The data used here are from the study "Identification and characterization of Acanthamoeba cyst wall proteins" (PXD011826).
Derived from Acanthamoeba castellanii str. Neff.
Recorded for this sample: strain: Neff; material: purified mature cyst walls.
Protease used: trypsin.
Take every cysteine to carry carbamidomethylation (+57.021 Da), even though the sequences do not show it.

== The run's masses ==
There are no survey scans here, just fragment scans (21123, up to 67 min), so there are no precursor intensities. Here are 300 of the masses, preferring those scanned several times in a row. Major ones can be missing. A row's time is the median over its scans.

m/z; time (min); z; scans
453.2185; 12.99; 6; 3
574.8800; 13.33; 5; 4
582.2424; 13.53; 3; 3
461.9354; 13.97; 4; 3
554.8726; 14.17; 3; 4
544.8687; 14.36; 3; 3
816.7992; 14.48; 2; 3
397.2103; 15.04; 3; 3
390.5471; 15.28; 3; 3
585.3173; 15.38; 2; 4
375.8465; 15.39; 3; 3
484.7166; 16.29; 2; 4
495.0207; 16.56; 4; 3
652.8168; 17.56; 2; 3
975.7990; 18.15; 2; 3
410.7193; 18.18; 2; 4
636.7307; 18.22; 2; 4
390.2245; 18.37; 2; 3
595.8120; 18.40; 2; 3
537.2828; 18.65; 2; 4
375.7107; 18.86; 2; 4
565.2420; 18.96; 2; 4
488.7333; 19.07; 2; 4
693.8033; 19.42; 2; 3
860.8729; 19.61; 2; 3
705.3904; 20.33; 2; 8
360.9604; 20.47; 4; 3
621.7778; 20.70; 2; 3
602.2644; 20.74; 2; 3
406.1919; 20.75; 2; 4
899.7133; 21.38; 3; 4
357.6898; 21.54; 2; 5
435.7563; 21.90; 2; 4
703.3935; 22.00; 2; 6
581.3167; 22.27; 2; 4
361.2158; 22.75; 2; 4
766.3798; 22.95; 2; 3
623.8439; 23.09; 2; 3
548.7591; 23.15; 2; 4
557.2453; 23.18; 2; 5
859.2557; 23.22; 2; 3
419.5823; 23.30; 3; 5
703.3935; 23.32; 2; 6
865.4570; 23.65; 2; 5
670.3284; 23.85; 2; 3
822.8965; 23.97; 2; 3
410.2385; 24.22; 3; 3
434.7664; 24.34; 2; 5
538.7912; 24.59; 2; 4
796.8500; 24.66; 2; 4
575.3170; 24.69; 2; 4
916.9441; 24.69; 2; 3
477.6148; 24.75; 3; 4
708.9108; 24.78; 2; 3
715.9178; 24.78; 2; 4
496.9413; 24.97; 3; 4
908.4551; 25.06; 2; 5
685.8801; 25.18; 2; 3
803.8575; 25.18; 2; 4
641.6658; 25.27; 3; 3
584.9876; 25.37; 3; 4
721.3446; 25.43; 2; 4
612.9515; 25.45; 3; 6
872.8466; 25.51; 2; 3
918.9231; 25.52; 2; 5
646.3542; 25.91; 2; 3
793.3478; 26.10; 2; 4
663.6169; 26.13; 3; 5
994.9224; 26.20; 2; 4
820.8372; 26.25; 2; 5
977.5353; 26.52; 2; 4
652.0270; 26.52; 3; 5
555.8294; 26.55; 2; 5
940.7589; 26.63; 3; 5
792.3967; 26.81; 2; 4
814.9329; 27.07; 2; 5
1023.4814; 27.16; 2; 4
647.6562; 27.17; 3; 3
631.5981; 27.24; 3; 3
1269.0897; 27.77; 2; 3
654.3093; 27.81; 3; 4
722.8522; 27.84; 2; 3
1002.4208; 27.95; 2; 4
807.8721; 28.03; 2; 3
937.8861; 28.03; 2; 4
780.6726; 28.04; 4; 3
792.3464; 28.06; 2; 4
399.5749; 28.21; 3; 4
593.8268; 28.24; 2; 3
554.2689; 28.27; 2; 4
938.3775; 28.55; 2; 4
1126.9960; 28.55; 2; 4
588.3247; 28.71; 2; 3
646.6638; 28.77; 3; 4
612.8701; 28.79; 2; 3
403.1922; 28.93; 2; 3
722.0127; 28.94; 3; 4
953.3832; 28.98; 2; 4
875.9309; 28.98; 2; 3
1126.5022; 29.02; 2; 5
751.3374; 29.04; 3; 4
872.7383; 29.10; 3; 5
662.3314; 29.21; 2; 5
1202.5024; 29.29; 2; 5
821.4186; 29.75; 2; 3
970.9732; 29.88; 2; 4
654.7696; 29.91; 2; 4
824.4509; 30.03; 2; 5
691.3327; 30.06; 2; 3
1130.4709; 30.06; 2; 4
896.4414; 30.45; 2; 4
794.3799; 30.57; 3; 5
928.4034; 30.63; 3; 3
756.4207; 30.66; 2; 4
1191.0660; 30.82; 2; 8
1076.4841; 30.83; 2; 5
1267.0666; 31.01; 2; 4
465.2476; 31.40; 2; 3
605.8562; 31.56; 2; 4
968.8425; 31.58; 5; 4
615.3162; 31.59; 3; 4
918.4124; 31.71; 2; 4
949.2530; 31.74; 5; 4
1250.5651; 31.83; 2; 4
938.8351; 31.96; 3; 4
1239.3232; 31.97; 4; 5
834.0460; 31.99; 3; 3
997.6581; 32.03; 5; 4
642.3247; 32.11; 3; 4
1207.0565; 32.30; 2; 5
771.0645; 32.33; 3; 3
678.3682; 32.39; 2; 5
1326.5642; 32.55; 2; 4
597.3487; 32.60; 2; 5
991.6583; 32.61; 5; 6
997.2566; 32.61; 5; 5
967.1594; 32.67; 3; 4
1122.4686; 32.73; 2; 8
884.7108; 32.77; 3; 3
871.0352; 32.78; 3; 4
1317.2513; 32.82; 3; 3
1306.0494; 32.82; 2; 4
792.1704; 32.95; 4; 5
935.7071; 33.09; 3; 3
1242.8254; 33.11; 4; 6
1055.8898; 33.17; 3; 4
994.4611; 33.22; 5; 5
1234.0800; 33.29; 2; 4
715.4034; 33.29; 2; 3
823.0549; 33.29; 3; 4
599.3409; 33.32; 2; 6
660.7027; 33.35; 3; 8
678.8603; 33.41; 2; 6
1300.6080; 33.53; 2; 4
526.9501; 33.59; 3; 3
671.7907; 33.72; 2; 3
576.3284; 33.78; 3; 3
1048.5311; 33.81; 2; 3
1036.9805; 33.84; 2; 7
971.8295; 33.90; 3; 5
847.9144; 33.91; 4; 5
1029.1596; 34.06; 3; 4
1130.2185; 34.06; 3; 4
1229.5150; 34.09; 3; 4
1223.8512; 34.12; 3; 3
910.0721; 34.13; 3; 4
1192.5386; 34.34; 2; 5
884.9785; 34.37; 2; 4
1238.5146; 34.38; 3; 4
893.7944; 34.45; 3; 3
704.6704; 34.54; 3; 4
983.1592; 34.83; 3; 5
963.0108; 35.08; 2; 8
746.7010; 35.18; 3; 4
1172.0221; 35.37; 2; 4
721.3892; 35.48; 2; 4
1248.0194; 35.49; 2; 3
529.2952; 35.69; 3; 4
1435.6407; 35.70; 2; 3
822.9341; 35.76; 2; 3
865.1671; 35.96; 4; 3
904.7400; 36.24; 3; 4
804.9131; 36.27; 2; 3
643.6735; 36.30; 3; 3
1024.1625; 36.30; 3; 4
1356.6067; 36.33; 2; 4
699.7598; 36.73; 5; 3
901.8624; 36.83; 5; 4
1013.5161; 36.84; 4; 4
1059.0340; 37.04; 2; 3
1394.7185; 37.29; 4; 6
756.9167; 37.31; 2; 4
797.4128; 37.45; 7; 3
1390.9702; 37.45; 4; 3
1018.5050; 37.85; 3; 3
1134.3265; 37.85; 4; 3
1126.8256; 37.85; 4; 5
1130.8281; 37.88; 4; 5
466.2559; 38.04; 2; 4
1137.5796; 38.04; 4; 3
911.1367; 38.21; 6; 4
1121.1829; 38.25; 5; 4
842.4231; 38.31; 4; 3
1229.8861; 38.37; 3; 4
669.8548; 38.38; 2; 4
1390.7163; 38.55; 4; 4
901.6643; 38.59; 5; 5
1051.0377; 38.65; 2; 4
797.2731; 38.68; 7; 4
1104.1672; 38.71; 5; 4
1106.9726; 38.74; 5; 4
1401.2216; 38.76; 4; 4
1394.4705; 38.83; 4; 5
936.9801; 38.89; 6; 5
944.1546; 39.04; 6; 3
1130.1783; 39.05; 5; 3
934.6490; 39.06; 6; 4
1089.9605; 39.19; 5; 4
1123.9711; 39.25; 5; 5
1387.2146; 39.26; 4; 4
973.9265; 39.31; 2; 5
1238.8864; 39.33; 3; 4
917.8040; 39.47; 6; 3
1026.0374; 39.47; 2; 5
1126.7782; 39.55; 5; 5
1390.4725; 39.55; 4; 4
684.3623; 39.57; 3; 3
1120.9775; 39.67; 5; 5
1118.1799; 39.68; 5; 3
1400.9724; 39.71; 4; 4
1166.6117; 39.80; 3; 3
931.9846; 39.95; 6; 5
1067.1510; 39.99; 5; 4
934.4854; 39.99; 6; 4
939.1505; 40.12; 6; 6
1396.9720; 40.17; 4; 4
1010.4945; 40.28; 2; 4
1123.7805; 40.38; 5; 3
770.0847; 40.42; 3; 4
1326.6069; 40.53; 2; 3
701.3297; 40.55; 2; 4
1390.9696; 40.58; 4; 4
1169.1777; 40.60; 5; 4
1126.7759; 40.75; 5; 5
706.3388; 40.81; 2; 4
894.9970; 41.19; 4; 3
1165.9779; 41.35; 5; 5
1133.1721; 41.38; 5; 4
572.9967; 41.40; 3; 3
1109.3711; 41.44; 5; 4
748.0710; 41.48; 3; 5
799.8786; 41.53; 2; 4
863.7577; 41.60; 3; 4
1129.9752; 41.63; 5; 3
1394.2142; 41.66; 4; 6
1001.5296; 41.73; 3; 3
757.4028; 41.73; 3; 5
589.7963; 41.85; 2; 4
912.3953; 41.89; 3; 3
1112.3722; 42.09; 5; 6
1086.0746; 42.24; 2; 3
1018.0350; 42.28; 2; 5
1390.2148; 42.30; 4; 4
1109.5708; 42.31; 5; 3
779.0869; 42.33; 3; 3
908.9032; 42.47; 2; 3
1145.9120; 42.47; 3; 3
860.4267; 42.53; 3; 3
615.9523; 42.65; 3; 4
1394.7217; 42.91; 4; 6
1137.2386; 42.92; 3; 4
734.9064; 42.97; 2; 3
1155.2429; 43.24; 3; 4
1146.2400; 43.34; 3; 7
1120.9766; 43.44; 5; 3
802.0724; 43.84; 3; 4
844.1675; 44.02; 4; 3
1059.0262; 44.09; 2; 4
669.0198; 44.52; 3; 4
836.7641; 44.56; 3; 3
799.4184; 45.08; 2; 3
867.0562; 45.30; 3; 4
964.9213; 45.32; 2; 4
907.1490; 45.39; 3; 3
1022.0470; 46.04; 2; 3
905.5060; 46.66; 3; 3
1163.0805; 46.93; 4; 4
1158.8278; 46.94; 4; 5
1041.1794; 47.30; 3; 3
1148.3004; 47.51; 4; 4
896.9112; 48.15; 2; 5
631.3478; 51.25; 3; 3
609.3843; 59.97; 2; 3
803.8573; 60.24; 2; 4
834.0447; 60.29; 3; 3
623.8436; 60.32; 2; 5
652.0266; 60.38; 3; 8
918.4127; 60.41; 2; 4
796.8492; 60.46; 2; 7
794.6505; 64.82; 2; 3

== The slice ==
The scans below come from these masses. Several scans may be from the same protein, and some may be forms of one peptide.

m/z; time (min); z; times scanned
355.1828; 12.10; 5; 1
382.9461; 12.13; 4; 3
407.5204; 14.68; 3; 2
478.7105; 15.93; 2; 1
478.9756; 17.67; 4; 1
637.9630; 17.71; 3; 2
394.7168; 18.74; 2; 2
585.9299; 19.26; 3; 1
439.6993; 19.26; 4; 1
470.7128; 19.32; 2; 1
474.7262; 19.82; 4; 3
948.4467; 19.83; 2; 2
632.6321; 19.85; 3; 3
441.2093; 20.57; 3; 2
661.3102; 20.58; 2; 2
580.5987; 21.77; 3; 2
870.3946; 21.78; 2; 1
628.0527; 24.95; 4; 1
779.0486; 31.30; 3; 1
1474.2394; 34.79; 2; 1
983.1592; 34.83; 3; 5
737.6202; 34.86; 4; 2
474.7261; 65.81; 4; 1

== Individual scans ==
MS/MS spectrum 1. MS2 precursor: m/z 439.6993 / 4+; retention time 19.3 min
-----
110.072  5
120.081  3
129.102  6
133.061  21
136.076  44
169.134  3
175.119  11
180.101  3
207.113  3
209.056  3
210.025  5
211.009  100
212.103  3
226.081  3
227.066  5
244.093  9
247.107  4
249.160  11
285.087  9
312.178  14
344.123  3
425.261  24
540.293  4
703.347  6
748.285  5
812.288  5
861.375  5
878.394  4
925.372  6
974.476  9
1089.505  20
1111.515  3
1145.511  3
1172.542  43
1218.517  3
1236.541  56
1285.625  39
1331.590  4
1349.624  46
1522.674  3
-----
Ion assignments: 110.07 is immonium H; 136.08 is immonium Y; 175.12 is y1; 226.08 is b2-H2O; 227.07 is b2-NH3; 244.09 is b2; 312.18 is y2; 425.26 is y3; 540.29 is y4; 703.35 is y5; 878.39 is precursor²⁺; 974.48 is y7; 1089.51 is y8; 1172.54 is y9-CH4SO; 1236.54 is y9; 1285.63 is y10-CH4SO; 1349.62 is y10
Sequence: DQYLM[Oxidation]DRDYDLHR
Certainty: 0.99
Protein: Hsp20/alpha crystallin superfamily protein (ACA1_209250, L8GZP5)

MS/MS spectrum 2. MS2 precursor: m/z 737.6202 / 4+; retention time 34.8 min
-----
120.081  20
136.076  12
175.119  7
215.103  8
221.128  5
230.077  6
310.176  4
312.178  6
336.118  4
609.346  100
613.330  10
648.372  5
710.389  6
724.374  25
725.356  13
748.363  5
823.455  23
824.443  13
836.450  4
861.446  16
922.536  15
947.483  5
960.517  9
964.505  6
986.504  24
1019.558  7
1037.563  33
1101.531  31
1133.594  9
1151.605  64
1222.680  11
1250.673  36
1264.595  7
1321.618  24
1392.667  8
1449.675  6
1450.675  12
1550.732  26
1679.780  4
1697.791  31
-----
Ion assignments: 120.08 is immonium F; 136.08 is immonium Y; 175.12 is y1; 215.10 is b2; 230.08 is internal DN; 310.18 is b3-H2O; 312.18 is y2; 336.12 is internal GYD; 609.35 is y5; 613.33 is b5; 710.39 is b6; 724.37 is y6; 922.54 is b8; 986.50 is y8; 1019.56 is b9-H2O; 1037.56 is b9; 1101.53 is y9; 1133.59 is b10-H2O; 1151.61 is b10; 1222.68 is a11; 1250.67 is b11; 1264.60 is y10; 1321.62 is y11; 1449.68 is y13; 1550.73 is y14; 1679.78 is y15-H2O; 1697.79 is y15
Sequence: [Acetyl]-ATLERPIVDNVFTGAGYDYVDPSLHR
Certainty: 0.99
Protein: Hsp20/alpha crystallin superfamily protein (ACA1_209250, L8GZP5)

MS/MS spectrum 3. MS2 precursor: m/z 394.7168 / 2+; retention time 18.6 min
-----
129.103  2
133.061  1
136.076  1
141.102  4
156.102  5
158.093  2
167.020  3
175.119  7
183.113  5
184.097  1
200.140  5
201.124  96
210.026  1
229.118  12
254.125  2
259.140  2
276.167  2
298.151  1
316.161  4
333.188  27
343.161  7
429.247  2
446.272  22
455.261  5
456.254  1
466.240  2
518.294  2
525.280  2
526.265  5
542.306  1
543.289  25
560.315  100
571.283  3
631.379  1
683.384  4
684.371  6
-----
Ion assignments: 158.09 is y1-NH3; 175.12 is y1; 201.12 is a2; 229.12 is b2; 259.14 is y2-NH3; 276.17 is y2; 316.16 is y3-NH3; 333.19 is y3; 343.16 is b3; 429.25 is y4-NH3; 446.27 is y4; 542.31 is y5-H2O; 543.29 is y5-NH3; 560.32 is y5
Sequence: DINLGTR
Certainty: 0.99
Protein: Hsp20/alpha crystallin superfamily protein (ACA1_209250, L8GZP5)

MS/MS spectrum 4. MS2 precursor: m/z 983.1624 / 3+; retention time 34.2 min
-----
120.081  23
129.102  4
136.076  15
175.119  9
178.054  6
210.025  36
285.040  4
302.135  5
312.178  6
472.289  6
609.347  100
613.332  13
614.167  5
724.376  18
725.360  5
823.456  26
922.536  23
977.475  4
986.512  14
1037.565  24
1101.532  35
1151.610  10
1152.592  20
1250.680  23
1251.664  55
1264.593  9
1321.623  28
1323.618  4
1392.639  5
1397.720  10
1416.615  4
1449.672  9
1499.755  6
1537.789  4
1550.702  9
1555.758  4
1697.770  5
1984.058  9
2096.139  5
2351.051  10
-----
The same neutral mass as scan 2, in a different charge state. Shared peaks include scan 2's y6, y8, y9, y10, y11, y13, y14 and y15.
Ion assignments: 120.08 is immonium F; 136.08 is immonium Y; 175.12 is y1; 312.18 is y2; 609.35 is y5; 613.33 is b5; 724.38 is y6; 823.46 is b7; 922.54 is b8; 977.48 is precursor-NH3³⁺; 986.51 is y8; 1037.57 is b9; 1101.53 is y9; 1151.61 is b10; 1250.68 is b11; 1264.59 is y10; 1321.62 is y11; 1392.64 is y12; 1397.72 is b12; 1449.67 is y13; 1537.79 is b14-H2O; 1550.70 is y14; 1697.77 is y15
Sequence: [Acetyl]-ATLERPIVDNVFTGAGYDYVDPSLHR
Certainty: 0.99
Protein: Hsp20/alpha crystallin superfamily protein (ACA1_209250, L8GZP5)

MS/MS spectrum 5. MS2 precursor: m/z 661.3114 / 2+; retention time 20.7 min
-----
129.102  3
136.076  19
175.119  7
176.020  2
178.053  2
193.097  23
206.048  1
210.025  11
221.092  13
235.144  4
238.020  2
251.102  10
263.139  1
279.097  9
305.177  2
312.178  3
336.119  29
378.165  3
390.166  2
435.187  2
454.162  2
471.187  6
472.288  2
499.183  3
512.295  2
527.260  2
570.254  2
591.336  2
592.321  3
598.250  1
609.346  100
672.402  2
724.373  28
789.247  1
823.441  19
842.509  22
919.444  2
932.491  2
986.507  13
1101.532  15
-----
Relative to scan 2, this peptide measures about 1625.84 Da lighter. The peaks in common include scan 2's y1, y2, y5, y6, y8 and y9.
Ion assignments: 136.08 is immonium Y; 175.12 is y1; 193.10 is a2; 221.09 is b2; 235.14 is internal YV-CO; 251.10 is internal YD-CO; 263.14 is internal YV; 279.10 is internal YD; 305.18 is y5²⁺; 312.18 is y2; 336.12 is b3; 378.17 is internal DYV; 471.19 is a4; 499.18 is b4; 512.30 is y4; 570.25 is a5; 591.34 is y5-H2O; 592.32 is y5-NH3; 598.25 is b5; 609.35 is y5; 724.37 is y6; 823.44 is y7; 986.51 is y8; 1101.53 is y9
Sequence: GYDYVDPSLHR
Certainty: 0.99
Protein: Hsp20/alpha crystallin superfamily protein (ACA1_209250, L8GZP5)

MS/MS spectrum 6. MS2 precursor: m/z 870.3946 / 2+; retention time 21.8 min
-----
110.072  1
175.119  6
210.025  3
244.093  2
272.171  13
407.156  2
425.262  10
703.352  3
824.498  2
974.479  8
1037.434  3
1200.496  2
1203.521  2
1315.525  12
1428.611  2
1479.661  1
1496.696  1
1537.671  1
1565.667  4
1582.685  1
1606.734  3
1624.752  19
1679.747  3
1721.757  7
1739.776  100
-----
Compared with scan 1, the neutral mass is about 15.99 Da lighter. Recurring here: scan 1's b2, y1, y3, y5 and y7.
Ion assignments: 110.07 is immonium H; 175.12 is y1; 244.09 is b2; 407.16 is b3; 425.26 is y3; 703.35 is y5; 974.48 is y7; 1037.43 is b8; 1200.50 is b9; 1203.52 is y9-NH3; 1315.53 is b10; 1428.61 is b11; 1479.66 is y11-NH3; 1496.70 is y11; 1537.67 is a12; 1565.67 is b12; 1606.73 is y12-H2O; 1624.75 is y12; 1739.78 is precursor
Sequence: DQYLMDRDYDLHR
Certainty: 0.99
Protein: Hsp20/alpha crystallin superfamily protein (ACA1_209250, L8GZP5)

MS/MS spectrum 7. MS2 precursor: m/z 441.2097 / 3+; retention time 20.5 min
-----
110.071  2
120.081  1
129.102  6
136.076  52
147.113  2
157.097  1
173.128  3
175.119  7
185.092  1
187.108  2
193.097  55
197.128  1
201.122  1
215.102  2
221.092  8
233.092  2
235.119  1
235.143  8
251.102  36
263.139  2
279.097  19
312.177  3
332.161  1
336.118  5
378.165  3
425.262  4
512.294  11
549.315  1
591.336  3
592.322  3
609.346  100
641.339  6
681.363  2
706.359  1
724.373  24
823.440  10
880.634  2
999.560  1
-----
The same neutral mass as scan 5, in a different charge state and at about the same time. Recurring here: scan 5's b2, b3, y1, y2, y4, y5, y6 and y7.
Ion assignments: 110.07 is immonium H; 136.08 is immonium Y; 157.10 is internal PS-CO; 173.13 is internal SL-CO; 175.12 is y1; 185.09 is internal PS; 187.11 is internal VD-CO; 193.10 is a2; 201.12 is internal SL; 215.10 is internal VD; 221.09 is b2; 235.14 is internal YV-CO; 251.10 is internal YD-CO; 263.14 is internal YV; 279.10 is internal YD; 312.18 is y2; 336.12 is b3; 378.17 is internal DYV; 425.26 is y3; 512.29 is y4; 591.34 is y5-H2O; 592.32 is y5-NH3; 609.35 is y5; 706.36 is y6-H2O; 724.37 is y6; 823.44 is y7
Sequence: GYDYVDPSLHR
Certainty: 0.99
Protein: Hsp20/alpha crystallin superfamily protein (ACA1_209250, L8GZP5)

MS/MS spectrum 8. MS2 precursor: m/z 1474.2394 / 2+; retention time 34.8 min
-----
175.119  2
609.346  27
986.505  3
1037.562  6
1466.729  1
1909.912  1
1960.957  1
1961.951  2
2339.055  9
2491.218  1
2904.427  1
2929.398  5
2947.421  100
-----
The same neutral mass as scan 4, in a different charge state. The peaks in common include that scan's b9, y1, y5 and y8.
Ion assignments: 175.12 is y1; 609.35 is y5; 986.51 is y8; 1037.56 is b9; 1961.95 is b18; 2491.22 is y22
Sequence: [Acetyl]-ATLERPIVDNVFTGAGYDYVDPSLHR
Certainty: 0.60
Protein: Hsp20/alpha crystallin superfamily protein (ACA1_209250, L8GZP5), if the peptide is right

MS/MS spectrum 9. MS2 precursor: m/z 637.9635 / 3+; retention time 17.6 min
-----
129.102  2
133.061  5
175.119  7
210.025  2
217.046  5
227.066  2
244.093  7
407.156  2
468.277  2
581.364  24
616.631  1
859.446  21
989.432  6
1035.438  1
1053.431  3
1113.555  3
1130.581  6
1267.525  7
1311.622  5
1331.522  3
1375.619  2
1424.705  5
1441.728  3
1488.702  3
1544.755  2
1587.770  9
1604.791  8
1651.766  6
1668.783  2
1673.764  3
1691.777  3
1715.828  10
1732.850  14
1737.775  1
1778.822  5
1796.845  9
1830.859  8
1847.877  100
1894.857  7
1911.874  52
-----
Compared with scan 1, the neutral mass is about 156.10 Da heavier. The peaks in common include that scan's b2 and y1. Moved by the same mass: scan 1's y2 to 468.28 (y3 here), y3 to 581.36 (y4 here), y5 to 859.45 (y6 here), y7 to 1130.58 (y8 here).
Ion assignments: 175.12 is y1; 227.07 is b2-NH3; 244.09 is b2; 407.16 is b3; 468.28 is y3; 581.36 is y4; 616.63 is precursor-CH4SO³⁺; 859.45 is y6; 989.43 is b8-CH4SO; 1053.43 is b8; 1113.56 is y8-NH3; 1130.58 is y8; 1267.53 is b10-CH4SO; 1331.52 is b10; 1375.62 is y10-NH3; 1441.73 is y11-CH4SO; 1488.70 is y11-NH3; 1604.79 is y12-CH4SO; 1651.77 is y12-NH3; 1668.78 is y12; 1673.76 is b13-CH4SO; 1732.85 is y13-CH4SO; 1737.78 is b13; 1778.82 is y13-H2O; 1796.85 is y13; 1911.87 is precursor
Sequence: DQYLM[Oxidation]DRDYDLHRR
Certainty: 0.99
Protein: Hsp20/alpha crystallin superfamily protein (ACA1_209250, L8GZP5)

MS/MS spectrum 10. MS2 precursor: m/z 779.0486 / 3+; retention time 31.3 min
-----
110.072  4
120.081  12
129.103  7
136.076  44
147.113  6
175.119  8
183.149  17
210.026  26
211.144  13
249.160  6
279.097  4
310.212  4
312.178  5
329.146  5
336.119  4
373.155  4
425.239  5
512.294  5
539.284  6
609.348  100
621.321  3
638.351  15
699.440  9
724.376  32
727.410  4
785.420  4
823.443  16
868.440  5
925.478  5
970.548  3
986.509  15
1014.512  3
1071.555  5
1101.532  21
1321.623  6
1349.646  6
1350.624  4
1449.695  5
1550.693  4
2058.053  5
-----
Compared with scan 5, the neutral mass is about 1013.52 Da heavier. Shared peaks include that scan's y1, y2, y4, y5, y6, y7, y8 and y9. Shifted by that mass: that scan's b3 to 1349.65 (b13 here).
Ion assignments: 110.07 is immonium H; 120.08 is immonium F; 136.08 is immonium Y; 175.12 is y1; 183.15 is a2; 211.14 is b2; 279.10 is internal YD; 310.21 is b3; 312.18 is y2; 329.15 is internal VDN; 336.12 is internal GYD; 425.24 is b4; 512.29 is y4; 539.28 is b5; 609.35 is y5; 621.32 is b6-NH3; 638.35 is b6; 724.38 is y6; 785.42 is b7; 823.44 is y7; 925.48 is b9-H2O; 986.51 is y8; 1071.56 is b11; 1101.53 is y9; 1321.62 is y11; 1349.65 is b13
Sequence: PIVDNVFTGAGYDYVDPSLHR
Certainty: 0.99
Protein: Hsp20/alpha crystallin superfamily protein (ACA1_209250, L8GZP5)

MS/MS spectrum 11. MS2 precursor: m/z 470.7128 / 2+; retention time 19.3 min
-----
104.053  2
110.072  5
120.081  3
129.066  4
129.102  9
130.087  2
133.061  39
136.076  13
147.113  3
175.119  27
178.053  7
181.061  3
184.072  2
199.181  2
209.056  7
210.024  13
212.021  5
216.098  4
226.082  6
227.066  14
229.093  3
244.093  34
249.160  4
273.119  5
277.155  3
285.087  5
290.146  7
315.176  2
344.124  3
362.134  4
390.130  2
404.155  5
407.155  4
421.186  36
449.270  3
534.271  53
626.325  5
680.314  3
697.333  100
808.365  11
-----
Compared with scan 6, this peptide measures about 799.36 Da lighter. Shared peaks include that scan's b2, b3 and y1. Shifted by that mass: that scan's y11 to 697.33 (y5 here).
Ion assignments: 104.05 is immonium M; 136.08 is immonium Y; 175.12 is y1; 216.10 is a2; 226.08 is b2-H2O; 227.07 is b2-NH3; 244.09 is b2; 249.16 is internal YL-CO; 273.12 is y2-NH3; 277.16 is internal YL; 290.15 is y2; 390.13 is b3-NH3; 404.16 is y3-NH3; 407.16 is b3; 421.19 is y3; 534.27 is y4; 697.33 is y5; 808.37 is y6-NH3
Sequence: DQYLMDR
Certainty: 0.99
Protein: Hsp20/alpha crystallin superfamily protein (ACA1_209250, L8GZP5)

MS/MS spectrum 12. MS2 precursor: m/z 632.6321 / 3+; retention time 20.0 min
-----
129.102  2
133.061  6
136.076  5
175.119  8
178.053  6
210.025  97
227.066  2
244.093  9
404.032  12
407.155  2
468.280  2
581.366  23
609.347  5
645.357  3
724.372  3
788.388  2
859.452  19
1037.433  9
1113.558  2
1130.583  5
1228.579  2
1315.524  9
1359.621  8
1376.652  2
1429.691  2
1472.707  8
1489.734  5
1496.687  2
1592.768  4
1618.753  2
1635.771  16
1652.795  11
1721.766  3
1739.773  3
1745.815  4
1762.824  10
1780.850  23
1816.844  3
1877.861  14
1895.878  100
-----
Compared with scan 9, this peptide measures about 15.99 Da lighter. Recurring here: that scan's b2, b3, y1, y3, y4, y6 and y8. Moved by the same mass: scan 9's b8 to 1037.43, b10 to 1315.52, b13 to 1721.77, y12 to 1652.80, y13 to 1780.85.
Ion assignments: 136.08 is immonium Y; 175.12 is y1; 227.07 is b2-NH3; 244.09 is b2; 407.16 is b3; 468.28 is y3; 581.37 is y4; 859.45 is y6; 1037.43 is b8; 1113.56 is y8-NH3; 1130.58 is y8; 1228.58 is y9-NH3; 1315.52 is b10; 1359.62 is y10-NH3; 1376.65 is y10; 1472.71 is y11-NH3; 1489.73 is y11; 1635.77 is y12-NH3; 1652.80 is y12; 1721.77 is b13; 1780.85 is y13; 1895.88 is precursor
Sequence: DQYLMDRDYDLHRR
Certainty: 0.99
Protein: Hsp20/alpha crystallin superfamily protein (ACA1_209250, L8GZP5)

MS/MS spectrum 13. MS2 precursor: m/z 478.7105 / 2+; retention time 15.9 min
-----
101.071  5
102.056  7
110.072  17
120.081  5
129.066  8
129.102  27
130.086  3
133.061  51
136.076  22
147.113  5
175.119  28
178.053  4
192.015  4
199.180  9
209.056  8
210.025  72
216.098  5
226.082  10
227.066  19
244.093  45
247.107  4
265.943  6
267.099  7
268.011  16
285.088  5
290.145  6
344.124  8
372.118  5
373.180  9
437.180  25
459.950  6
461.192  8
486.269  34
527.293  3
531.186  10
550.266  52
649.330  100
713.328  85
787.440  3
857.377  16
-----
Compared with scan 11, this peptide measures about 16.00 Da heavier. Shared peaks include scan 11's b2, y1 and y2. Shifted by that mass: scan 11's y3 to 437.18, y4 to 550.27, y5 to 713.33.
Ion assignments: 101.07 is immonium Q; 136.08 is immonium Y; 175.12 is y1; 216.10 is a2; 226.08 is b2-H2O; 227.07 is b2-NH3; 244.09 is b2; 290.15 is y2; 373.18 is y3-CH4SO; 437.18 is y3; 486.27 is y4-CH4SO; 550.27 is y4; 649.33 is y5-CH4SO; 713.33 is y5
Sequence: DQYLM[Oxidation]DR
Certainty: 0.99
Protein: Hsp20/alpha crystallin superfamily protein (ACA1_209250, L8GZP5)

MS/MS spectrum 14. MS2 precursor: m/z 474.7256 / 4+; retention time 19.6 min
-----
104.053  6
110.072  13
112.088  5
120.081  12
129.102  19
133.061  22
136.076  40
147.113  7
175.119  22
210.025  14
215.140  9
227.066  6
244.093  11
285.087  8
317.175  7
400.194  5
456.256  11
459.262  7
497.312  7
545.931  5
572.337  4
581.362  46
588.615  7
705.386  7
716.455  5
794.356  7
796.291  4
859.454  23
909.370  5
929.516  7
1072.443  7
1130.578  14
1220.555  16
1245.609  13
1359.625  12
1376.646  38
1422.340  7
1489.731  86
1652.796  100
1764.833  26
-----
The same neutral mass as scan 12, at another charge and at about the same time. The peaks in common include that scan's b2, y1, y4, y6, y8, y10, y11 and y12.
Ion assignments: 104.05 is immonium M; 110.07 is immonium H; 112.09 is immonium R-NH3; 136.08 is immonium Y; 175.12 is y1; 227.07 is b2-NH3; 244.09 is b2; 581.36 is y4; 859.45 is y6; 1130.58 is y8; 1245.61 is y9; 1359.63 is y10-NH3; 1376.65 is y10; 1489.73 is y11; 1652.80 is y12
Sequence: DQYLMDRDYDLHRR
Certainty: 0.99
Protein: Hsp20/alpha crystallin superfamily protein (ACA1_209250, L8GZP5)

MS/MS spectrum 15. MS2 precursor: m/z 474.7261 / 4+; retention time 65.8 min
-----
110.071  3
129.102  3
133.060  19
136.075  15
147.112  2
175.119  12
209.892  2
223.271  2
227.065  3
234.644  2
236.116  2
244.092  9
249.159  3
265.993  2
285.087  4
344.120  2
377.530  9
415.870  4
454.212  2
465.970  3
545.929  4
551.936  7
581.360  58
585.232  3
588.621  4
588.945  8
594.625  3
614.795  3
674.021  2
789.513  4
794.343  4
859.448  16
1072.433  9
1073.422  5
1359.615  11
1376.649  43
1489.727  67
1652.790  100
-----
Same neutral mass as scan 12, at another charge, but 46 min later. Recurring here: scan 12's b2, y1, y4, y6, y10, y11 and y12.
Ion assignments: 110.07 is immonium H; 136.08 is immonium Y; 175.12 is y1; 227.07 is b2-NH3; 234.64 is y3²⁺; 244.09 is b2; 377.53 is y8³⁺; 415.87 is y9³⁺; 581.36 is y4; 614.80 is y9-NH3²⁺; 859.45 is y6; 1359.62 is y10-NH3; 1376.65 is y10; 1489.73 is y11; 1652.79 is y12
Sequence: DQYLMDRDYDLHRR
Certainty: 0.99
Protein: Hsp20/alpha crystallin superfamily protein (ACA1_209250, L8GZP5)

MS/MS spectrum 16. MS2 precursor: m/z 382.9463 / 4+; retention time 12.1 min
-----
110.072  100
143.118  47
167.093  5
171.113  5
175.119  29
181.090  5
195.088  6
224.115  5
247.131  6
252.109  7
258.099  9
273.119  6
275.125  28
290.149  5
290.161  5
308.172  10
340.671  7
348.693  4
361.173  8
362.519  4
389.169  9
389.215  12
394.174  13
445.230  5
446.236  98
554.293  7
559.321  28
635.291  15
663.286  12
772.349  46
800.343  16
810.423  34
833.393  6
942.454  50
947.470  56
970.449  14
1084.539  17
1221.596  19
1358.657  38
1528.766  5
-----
Ion assignments: 110.07 is immonium H; 143.12 is a2; 167.09 is internal HG-CO; 171.11 is b2; 175.12 is y1; 195.09 is internal HG; 247.13 is internal HH-CO; 252.11 is internal HGG; 273.12 is y2-NH3; 275.13 is internal HH; 290.15 is y2; 290.16 is b3-H2O; 308.17 is b3; 348.69 is y6²⁺; 389.17 is internal HHGG; 389.22 is y3; 445.23 is b4; 446.24 is y4; 559.32 is y5; 810.42 is y8; 833.39 is b8; 942.45 is a9; 970.45 is b9; 1084.54 is y10; 1221.60 is y11; 1358.66 is y12; 1528.77 is precursor
Sequence: GIHHHHGGHLGVDR
Certainty: 0.99
Protein: Hsp20/alpha crystallin superfamily protein (ACA1_209250, L8GZP5)

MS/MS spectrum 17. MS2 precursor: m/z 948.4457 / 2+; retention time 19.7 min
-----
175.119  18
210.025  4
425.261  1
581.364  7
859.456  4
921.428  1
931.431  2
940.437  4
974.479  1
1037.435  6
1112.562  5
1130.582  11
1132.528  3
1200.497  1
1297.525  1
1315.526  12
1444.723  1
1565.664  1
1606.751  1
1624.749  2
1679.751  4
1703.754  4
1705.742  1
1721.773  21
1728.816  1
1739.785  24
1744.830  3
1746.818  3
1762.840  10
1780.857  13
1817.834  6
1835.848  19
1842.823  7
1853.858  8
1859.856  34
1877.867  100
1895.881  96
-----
Same neutral mass as scan 15, in a different charge state, but 46 min earlier. The peaks in common include that scan's y1, y4 and y6.
Ion assignments: 175.12 is y1; 581.36 is y4; 859.46 is y6; 974.48 is y7; 1037.44 is b8; 1112.56 is y8-H2O; 1130.58 is y8; 1200.50 is b9; 1297.53 is b10-H2O; 1315.53 is b10; 1565.66 is b12; 1703.75 is b13-H2O; 1721.77 is b13; 1762.84 is y13-H2O; 1780.86 is y13; 1895.88 is precursor
Sequence: DQYLMDRDYDLHRR
Certainty: 0.99
Protein: Hsp20/alpha crystallin superfamily protein (ACA1_209250, L8GZP5)

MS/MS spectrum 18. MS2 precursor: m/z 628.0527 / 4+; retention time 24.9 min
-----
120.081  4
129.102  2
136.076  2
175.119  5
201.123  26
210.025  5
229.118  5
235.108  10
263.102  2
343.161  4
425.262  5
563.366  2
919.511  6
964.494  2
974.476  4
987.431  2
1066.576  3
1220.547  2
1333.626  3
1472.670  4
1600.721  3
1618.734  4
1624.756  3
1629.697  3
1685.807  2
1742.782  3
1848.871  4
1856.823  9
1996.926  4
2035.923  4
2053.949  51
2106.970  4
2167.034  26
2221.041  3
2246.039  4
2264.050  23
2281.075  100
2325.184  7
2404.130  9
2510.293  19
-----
Compared with scan 6, the neutral mass is about 769.41 Da heavier. Shared peaks include scan 6's y1, y3, y7 and y12.
Ion assignments: 136.08 is immonium Y; 175.12 is y1; 201.12 is a2; 229.12 is b2; 343.16 is b3; 425.26 is y3; 974.48 is y7; 1220.55 is y9; 1333.63 is y10; 1624.76 is y12; 1996.93 is y15; 2035.92 is y16-H2O; 2053.95 is y16; 2167.03 is y17; 2264.05 is y18-NH3; 2281.08 is y18
Sequence: DINLGTRDQYLMDRDYDLHR
Certainty: 0.99
Protein: Hsp20/alpha crystallin superfamily protein (ACA1_209250, L8GZP5)

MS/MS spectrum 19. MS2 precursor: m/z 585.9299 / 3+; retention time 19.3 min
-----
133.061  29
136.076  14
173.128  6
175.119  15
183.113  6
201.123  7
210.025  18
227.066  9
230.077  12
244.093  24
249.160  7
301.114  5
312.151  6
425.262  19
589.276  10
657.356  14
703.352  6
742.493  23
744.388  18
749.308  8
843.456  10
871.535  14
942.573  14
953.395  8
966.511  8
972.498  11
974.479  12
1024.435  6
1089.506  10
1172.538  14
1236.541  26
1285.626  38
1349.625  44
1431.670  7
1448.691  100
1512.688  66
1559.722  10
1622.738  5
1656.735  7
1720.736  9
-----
Same neutral mass as scan 1, at another charge and at about the same time. Recurring here: scan 1's b2, y1, y3, y5, y7, y8, y9 and y10.
Ion assignments: 136.08 is immonium Y; 175.12 is y1; 227.07 is b2-NH3; 244.09 is b2; 425.26 is y3; 703.35 is y5; 974.48 is y7; 1089.51 is y8; 1172.54 is y9-CH4SO; 1236.54 is y9; 1285.63 is y10-CH4SO; 1349.63 is y10; 1448.69 is y11-CH4SO; 1512.69 is y11; 1622.74 is y12-H2O
Sequence: DQYLM[Oxidation]DRDYDLHR
Certainty: 0.99
Protein: Hsp20/alpha crystallin superfamily protein (ACA1_209250, L8GZP5)

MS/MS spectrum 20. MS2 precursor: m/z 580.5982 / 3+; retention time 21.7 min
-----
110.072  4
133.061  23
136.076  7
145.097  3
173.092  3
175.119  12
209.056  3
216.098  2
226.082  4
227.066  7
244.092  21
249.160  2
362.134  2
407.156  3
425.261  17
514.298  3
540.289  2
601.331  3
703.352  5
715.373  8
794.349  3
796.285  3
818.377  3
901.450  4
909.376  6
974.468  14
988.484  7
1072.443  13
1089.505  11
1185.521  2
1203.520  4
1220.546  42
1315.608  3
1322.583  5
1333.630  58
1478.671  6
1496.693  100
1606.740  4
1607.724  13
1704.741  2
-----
The same neutral mass as scan 6, at another charge and at about the same time. Recurring here: that scan's b2, b3, y1, y3, y5 and y11.
Ion assignments: 110.07 is immonium H; 136.08 is immonium Y; 175.12 is y1; 216.10 is a2; 226.08 is b2-H2O; 227.07 is b2-NH3; 244.09 is b2; 407.16 is b3; 425.26 is y3; 540.29 is y4; 703.35 is y5; 818.38 is y6; 1089.51 is y8; 1203.52 is y9-NH3; 1220.55 is y9; 1333.63 is y10; 1478.67 is y11-H2O; 1496.69 is y11; 1606.74 is y12-H2O; 1607.72 is y12-NH3
Sequence: DQYLMDRDYDLHR
Certainty: 0.99
Protein: Hsp20/alpha crystallin superfamily protein (ACA1_209250, L8GZP5)

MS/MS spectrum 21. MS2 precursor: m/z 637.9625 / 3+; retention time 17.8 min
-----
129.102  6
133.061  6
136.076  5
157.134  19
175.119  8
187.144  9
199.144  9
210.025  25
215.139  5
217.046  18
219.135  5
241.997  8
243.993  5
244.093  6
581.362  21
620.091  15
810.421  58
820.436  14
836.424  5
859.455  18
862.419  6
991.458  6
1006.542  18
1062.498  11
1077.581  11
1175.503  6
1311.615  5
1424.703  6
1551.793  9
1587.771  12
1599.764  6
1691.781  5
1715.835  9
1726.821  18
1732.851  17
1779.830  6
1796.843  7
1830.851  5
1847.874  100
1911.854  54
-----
The same precursor as scan 9 and at about the same time. Shared peaks include scan 9's b2, y1, y4, y6 and y13.
Ion assignments: 136.08 is immonium Y; 175.12 is y1; 244.09 is b2; 581.36 is y4; 859.46 is y6; 1732.85 is y13-CH4SO; 1779.83 is y13-NH3; 1796.84 is y13
Sequence: DQYLM[Oxidation]DRDYDLHRR
Certainty: 0.90
Protein: Hsp20/alpha crystallin superfamily protein (ACA1_209250, L8GZP5)

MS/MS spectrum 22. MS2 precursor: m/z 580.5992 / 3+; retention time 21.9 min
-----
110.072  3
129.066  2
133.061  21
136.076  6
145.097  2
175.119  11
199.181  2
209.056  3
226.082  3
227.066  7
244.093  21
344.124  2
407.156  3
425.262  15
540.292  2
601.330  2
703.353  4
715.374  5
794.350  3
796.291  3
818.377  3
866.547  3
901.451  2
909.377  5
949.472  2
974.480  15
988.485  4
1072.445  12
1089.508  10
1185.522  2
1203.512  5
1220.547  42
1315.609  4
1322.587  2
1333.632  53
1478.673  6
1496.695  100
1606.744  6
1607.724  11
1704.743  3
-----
The same neutral mass as scan 6, at another charge and at about the same time. Shared peaks include that scan's b2, b3, y1, y3, y5, y7 and y11.
Ion assignments: 110.07 is immonium H; 136.08 is immonium Y; 175.12 is y1; 226.08 is b2-H2O; 227.07 is b2-NH3; 244.09 is b2; 407.16 is b3; 425.26 is y3; 540.29 is y4; 703.35 is y5; 818.38 is y6; 974.48 is y7; 1089.51 is y8; 1203.51 is y9-NH3; 1220.55 is y9; 1333.63 is y10; 1478.67 is y11-H2O; 1496.70 is y11; 1606.74 is y12-H2O; 1607.72 is y12-NH3
Sequence: DQYLMDRDYDLHR
Certainty: 0.99
Protein: Hsp20/alpha crystallin superfamily protein (ACA1_209250, L8GZP5)

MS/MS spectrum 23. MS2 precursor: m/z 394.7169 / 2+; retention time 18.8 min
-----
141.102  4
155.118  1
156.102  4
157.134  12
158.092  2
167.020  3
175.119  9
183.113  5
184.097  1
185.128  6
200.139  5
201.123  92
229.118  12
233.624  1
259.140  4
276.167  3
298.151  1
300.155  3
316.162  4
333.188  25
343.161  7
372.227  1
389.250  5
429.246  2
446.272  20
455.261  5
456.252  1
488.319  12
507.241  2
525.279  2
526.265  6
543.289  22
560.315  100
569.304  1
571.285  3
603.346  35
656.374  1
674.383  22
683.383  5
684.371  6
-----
The same precursor as scan 3 and at about the same time. The peaks in common include that scan's b2, b3, y1, y2, y3, y4 and y5.
Ion assignments: 158.09 is y1-NH3; 175.12 is y1; 201.12 is a2; 229.12 is b2; 259.14 is y2-NH3; 276.17 is y2; 316.16 is y3-NH3; 333.19 is y3; 343.16 is b3; 429.25 is y4-NH3; 446.27 is y4; 543.29 is y5-NH3; 560.32 is y5; 656.37 is y6-NH3
Sequence: DINLGTR
Certainty: 0.99
Protein: Hsp20/alpha crystallin superfamily protein (ACA1_209250, L8GZP5)

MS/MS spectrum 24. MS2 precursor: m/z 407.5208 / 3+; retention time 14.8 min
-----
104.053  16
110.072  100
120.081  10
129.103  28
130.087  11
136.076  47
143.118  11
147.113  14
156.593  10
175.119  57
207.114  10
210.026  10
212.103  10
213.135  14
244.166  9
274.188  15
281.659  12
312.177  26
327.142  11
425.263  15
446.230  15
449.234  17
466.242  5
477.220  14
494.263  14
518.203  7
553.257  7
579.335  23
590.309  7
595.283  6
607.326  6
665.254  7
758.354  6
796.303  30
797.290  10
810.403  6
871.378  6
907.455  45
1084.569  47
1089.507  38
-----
Relative to scan 20, this peptide measures about 519.23 Da lighter. The peaks in common include that scan's y1, y3 and y8.
Ion assignments: 104.05 is immonium M; 110.07 is immonium H; 136.08 is immonium Y; 156.59 is y2²⁺; 175.12 is y1; 213.14 is y3²⁺; 312.18 is y2; 425.26 is y3; 518.20 is b4; 796.30 is b6; 1089.51 is y8
Sequence: MDRDYDLHR
Certainty: 0.98
Protein: Hsp20/alpha crystallin superfamily protein (ACA1_209250, L8GZP5)

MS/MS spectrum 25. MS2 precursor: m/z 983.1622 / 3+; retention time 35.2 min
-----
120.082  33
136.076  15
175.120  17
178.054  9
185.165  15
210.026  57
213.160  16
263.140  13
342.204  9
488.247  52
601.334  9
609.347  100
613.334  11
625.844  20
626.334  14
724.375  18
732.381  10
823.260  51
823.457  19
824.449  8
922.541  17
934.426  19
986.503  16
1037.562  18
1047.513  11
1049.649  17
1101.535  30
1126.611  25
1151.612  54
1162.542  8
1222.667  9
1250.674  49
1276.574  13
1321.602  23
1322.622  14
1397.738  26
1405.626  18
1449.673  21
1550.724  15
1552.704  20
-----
Same precursor as scan 4. Recurring here: scan 4's y1, y5, y6, y8, y9, y11, y13 and y14.
Ion assignments: 120.08 is immonium F; 136.08 is immonium Y; 175.12 is y1; 185.17 is internal IV-CO; 213.16 is internal IV; 263.14 is internal YV; 609.35 is y5; 613.33 is b5; 625.84 is b11²⁺; 724.38 is y6; 823.46 is b7; 922.54 is b8; 986.50 is y8; 1037.56 is b9; 1101.54 is y9; 1151.61 is b10; 1250.67 is b11; 1321.60 is y11; 1397.74 is b12; 1449.67 is y13; 1550.72 is y14
Sequence: [Acetyl]-ATLERPIVDNVFTGAGYDYVDPSLHR
Certainty: 0.99
Protein: Hsp20/alpha crystallin superfamily protein (ACA1_209250, L8GZP5)

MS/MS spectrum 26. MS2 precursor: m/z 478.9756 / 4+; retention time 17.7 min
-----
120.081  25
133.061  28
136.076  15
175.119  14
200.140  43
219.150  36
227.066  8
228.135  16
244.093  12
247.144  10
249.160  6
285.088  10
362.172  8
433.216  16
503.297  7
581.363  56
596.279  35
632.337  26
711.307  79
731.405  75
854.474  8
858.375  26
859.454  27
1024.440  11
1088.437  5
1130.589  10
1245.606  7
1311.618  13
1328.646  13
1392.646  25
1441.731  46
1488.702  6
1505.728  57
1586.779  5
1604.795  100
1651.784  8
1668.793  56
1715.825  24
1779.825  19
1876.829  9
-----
Ion assignments: 136.08 is immonium Y; 175.12 is y1; 227.07 is b2-NH3; 244.09 is b2; 581.36 is y4; 859.45 is y6; 1130.59 is y8; 1245.61 is y9; 1328.65 is y10-CH4SO; 1392.65 is y10; 1441.73 is y11-CH4SO; 1488.70 is y11-NH3; 1505.73 is y11; 1604.80 is y12-CH4SO; 1668.79 is y12; 1779.83 is y13-NH3
Sequence: DQYLM[Oxidation]DRDYDLHRR selected as M+1
Certainty: 0.99
Protein: Hsp20/alpha crystallin superfamily protein (ACA1_209250, L8GZP5)

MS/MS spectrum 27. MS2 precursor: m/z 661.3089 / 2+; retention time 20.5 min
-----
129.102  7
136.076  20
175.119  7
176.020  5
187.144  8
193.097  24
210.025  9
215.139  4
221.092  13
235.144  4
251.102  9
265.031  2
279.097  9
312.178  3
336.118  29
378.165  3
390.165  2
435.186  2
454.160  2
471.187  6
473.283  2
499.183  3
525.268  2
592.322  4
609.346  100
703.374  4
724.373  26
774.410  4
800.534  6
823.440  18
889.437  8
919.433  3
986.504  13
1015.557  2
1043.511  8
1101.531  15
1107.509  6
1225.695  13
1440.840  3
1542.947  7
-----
Same neutral mass as scan 7, at another charge and at about the same time. Shared peaks include scan 7's b2, b3, y1, y2, y5, y6 and y7.
Ion assignments: 136.08 is immonium Y; 175.12 is y1; 193.10 is a2; 221.09 is b2; 251.10 is internal YD-CO; 279.10 is internal YD; 312.18 is y2; 336.12 is b3; 378.17 is internal DYV; 471.19 is a4; 499.18 is b4; 592.32 is y5-NH3; 609.35 is y5; 724.37 is y6; 823.44 is y7; 986.50 is y8; 1101.53 is y9
Sequence: GYDYVDPSLHR
Certainty: 0.90
Protein: Hsp20/alpha crystallin superfamily protein (ACA1_209250, L8GZP5)

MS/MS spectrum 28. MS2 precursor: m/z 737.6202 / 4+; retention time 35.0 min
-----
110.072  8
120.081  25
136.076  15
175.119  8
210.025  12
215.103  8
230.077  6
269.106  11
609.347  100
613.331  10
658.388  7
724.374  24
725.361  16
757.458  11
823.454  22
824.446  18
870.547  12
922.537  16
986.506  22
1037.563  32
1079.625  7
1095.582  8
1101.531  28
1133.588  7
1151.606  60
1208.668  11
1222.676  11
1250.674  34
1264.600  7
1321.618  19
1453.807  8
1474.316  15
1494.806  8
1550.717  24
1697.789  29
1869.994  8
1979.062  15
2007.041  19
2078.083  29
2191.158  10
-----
Same precursor as scan 2 and at about the same time. Recurring here: scan 2's y5, y6, y8, y9, y10, y11, y14 and y15.
Ion assignments: 110.07 is immonium H; 120.08 is immonium F; 136.08 is immonium Y; 175.12 is y1; 215.10 is b2; 230.08 is internal DN; 609.35 is y5; 613.33 is b5; 724.37 is y6; 922.54 is b8; 986.51 is y8; 1037.56 is b9; 1101.53 is y9; 1133.59 is b10-H2O; 1151.61 is b10; 1222.68 is a11; 1250.67 is b11; 1264.60 is y10; 1321.62 is y11; 1550.72 is y14; 1697.79 is y15
Sequence: [Acetyl]-ATLERPIVDNVFTGAGYDYVDPSLHR
Certainty: 0.99
Protein: Hsp20/alpha crystallin superfamily protein (ACA1_209250, L8GZP5)

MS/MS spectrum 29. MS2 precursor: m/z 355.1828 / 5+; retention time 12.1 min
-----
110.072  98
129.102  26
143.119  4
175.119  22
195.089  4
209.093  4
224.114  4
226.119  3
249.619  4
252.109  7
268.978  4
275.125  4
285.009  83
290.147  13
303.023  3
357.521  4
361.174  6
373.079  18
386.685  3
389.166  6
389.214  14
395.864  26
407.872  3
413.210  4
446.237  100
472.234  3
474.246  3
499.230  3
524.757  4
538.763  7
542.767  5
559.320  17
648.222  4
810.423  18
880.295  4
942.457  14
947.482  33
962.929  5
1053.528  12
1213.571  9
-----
Against scan 16, the neutral mass is about 243.12 Da heavier. The peaks in common include that scan's y1, y2, y3, y4, y5 and y8. Moved by the same mass: that scan's b9 to 1213.57 (b11 here).
Ion assignments: 110.07 is immonium H; 175.12 is y1; 195.09 is internal HG; 226.12 is b2-H2O; 252.11 is internal HGG; 275.13 is internal HH; 290.15 is y2; 389.17 is internal HHGG; 389.21 is y3; 407.87 is y11³⁺; 413.21 is b7²⁺; 446.24 is y4; 474.25 is y9²⁺; 538.76 is b10²⁺; 559.32 is y5; 810.42 is y8; 947.48 is y9; 1213.57 is b11
Sequence: DKGIHHHHGGHLGVDR
Certainty: 0.98
Protein: Hsp20/alpha crystallin superfamily protein (ACA1_209250, L8GZP5)

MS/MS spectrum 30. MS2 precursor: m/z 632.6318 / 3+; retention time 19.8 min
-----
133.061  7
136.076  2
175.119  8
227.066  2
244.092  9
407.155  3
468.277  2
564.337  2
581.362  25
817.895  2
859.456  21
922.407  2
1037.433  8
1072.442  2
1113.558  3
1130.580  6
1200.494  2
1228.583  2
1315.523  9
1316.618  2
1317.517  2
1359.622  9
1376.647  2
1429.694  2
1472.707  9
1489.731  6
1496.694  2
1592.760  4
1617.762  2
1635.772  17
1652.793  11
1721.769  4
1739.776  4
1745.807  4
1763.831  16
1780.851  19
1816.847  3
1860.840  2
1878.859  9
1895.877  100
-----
Same neutral mass as scan 14, at another charge and at about the same time. Recurring here: that scan's b2, y1, y4, y6, y8, y10, y11 and y12.
Ion assignments: 136.08 is immonium Y; 175.12 is y1; 227.07 is b2-NH3; 244.09 is b2; 407.16 is b3; 468.28 is y3; 564.34 is y4-NH3; 581.36 is y4; 817.90 is y12-H2O²⁺; 859.46 is y6; 922.41 is b7; 1037.43 is b8; 1113.56 is y8-NH3; 1130.58 is y8; 1200.49 is b9; 1228.58 is y9-NH3; 1315.52 is b10; 1359.62 is y10-NH3; 1376.65 is y10; 1472.71 is y11-NH3; 1489.73 is y11; 1635.77 is y12-NH3; 1652.79 is y12; 1721.77 is b13; 1763.83 is y13-NH3; 1780.85 is y13; 1895.88 is precursor
Sequence: DQYLMDRDYDLHRR
Certainty: 0.99
Protein: Hsp20/alpha crystallin superfamily protein (ACA1_209250, L8GZP5)

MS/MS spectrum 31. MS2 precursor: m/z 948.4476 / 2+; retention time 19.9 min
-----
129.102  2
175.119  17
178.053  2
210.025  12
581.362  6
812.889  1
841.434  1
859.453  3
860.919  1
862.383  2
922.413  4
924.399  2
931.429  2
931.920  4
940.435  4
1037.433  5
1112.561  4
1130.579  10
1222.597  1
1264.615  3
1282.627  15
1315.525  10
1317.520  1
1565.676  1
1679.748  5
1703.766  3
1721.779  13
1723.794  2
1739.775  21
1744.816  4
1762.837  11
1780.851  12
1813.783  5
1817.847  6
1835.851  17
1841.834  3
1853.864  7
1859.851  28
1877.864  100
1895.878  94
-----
The same precursor as scan 17 and at about the same time. The peaks in common include that scan's b10, b12, b13, y1, y4, y6, y8 and y13.
Ion assignments: 175.12 is y1; 581.36 is y4; 841.43 is y6-H2O; 859.45 is y6; 922.41 is b7; 1037.43 is b8; 1112.56 is y8-H2O; 1130.58 is y8; 1315.53 is b10; 1565.68 is b12; 1703.77 is b13-H2O; 1721.78 is b13; 1762.84 is y13-H2O; 1780.85 is y13; 1895.88 is precursor
Sequence: DQYLMDRDYDLHRR
Certainty: 0.99
Protein: Hsp20/alpha crystallin superfamily protein (ACA1_209250, L8GZP5)

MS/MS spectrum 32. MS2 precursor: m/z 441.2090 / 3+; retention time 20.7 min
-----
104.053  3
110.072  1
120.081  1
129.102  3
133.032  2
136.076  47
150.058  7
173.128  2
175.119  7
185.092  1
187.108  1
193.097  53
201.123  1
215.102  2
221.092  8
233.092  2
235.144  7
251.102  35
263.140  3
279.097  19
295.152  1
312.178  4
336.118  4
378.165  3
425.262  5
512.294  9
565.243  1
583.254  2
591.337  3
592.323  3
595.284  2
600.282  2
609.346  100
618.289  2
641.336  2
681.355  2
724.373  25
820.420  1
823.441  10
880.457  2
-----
Same neutral mass as scan 27, at another charge and at about the same time. Recurring here: that scan's b2, b3, y1, y2, y5, y6 and y7.
Ion assignments: 110.07 is immonium H; 136.08 is immonium Y; 173.13 is internal SL-CO; 175.12 is y1; 185.09 is internal PS; 187.11 is internal VD-CO; 193.10 is a2; 201.12 is internal SL; 215.10 is internal VD; 221.09 is b2; 235.14 is internal YV-CO; 251.10 is internal YD-CO; 263.14 is internal YV; 279.10 is internal YD; 295.15 is y2-NH3; 312.18 is y2; 336.12 is b3; 378.17 is internal DYV; 425.26 is y3; 512.29 is y4; 591.34 is y5-H2O; 592.32 is y5-NH3; 609.35 is y5; 724.37 is y6; 823.44 is y7
Sequence: GYDYVDPSLHR
Certainty: 0.99
Protein: Hsp20/alpha crystallin superfamily protein (ACA1_209250, L8GZP5)

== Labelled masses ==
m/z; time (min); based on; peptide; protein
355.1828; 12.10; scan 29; DKGIHHHHGGHLGVDR; Hsp20/alpha crystallin superfamily protein (L8GZP5)
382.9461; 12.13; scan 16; GIHHHHGGHLGVDR; Hsp20/alpha crystallin superfamily protein (L8GZP5)
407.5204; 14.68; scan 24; MDRDYDLHR; Hsp20/alpha crystallin superfamily protein (L8GZP5)
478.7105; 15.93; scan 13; DQYLM[Oxidation]DR; Hsp20/alpha crystallin superfamily protein (L8GZP5)
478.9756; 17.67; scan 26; DQYLM[Oxidation]DRDYDLHRR selected as M+1; Hsp20/alpha crystallin superfamily protein (L8GZP5)
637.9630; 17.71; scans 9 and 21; DQYLM[Oxidation]DRDYDLHRR; Hsp20/alpha crystallin superfamily protein (L8GZP5)
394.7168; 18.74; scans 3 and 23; DINLGTR; Hsp20/alpha crystallin superfamily protein (L8GZP5)
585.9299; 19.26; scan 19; DQYLM[Oxidation]DRDYDLHR; Hsp20/alpha crystallin superfamily protein (L8GZP5)
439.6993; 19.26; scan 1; DQYLM[Oxidation]DRDYDLHR; Hsp20/alpha crystallin superfamily protein (L8GZP5)
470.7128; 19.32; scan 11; DQYLMDR; Hsp20/alpha crystallin superfamily protein (L8GZP5)
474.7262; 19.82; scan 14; DQYLMDRDYDLHRR; Hsp20/alpha crystallin superfamily protein (L8GZP5)
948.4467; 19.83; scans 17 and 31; DQYLMDRDYDLHRR; Hsp20/alpha crystallin superfamily protein (L8GZP5)
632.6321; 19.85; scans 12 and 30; DQYLMDRDYDLHRR; Hsp20/alpha crystallin superfamily protein (L8GZP5)
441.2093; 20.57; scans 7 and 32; GYDYVDPSLHR; Hsp20/alpha crystallin superfamily protein (L8GZP5)
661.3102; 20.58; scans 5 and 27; GYDYVDPSLHR; Hsp20/alpha crystallin superfamily protein (L8GZP5)
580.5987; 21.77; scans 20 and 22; DQYLMDRDYDLHR; Hsp20/alpha crystallin superfamily protein (L8GZP5)
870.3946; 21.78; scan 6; DQYLMDRDYDLHR; Hsp20/alpha crystallin superfamily protein (L8GZP5)
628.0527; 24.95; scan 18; DINLGTRDQYLMDRDYDLHR; Hsp20/alpha crystallin superfamily protein (L8GZP5)
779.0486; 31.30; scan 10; PIVDNVFTGAGYDYVDPSLHR; Hsp20/alpha crystallin superfamily protein (L8GZP5)
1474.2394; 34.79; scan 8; [Acetyl]-ATLERPIVDNVFTGAGYDYVDPSLHR (uncertain); Hsp20/alpha crystallin superfamily protein (L8GZP5), if the peptide is right
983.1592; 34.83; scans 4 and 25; [Acetyl]-ATLERPIVDNVFTGAGYDYVDPSLHR; Hsp20/alpha crystallin superfamily protein (L8GZP5)
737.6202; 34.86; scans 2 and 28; [Acetyl]-ATLERPIVDNVFTGAGYDYVDPSLHR; Hsp20/alpha crystallin superfamily protein (L8GZP5)
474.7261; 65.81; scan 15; DQYLMDRDYDLHRR; Hsp20/alpha crystallin superfamily protein (L8GZP5)

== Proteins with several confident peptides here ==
- Scans 1, 2, 3, 4, 5, 6, 7, 9, 10, 11, 12, 13, 14, 15, 16, 17, 18, 19, 20, 21, 22, 23, 24, 25, 26, 27, 28, 29, 30, 31 and 32: 11 peptides of Hsp20/alpha crystallin superfamily protein (ACA1_209250, L8GZP5). These scans cover residues 2-48 and 65-80 of its 414 residues. Scan 8 may belong here too.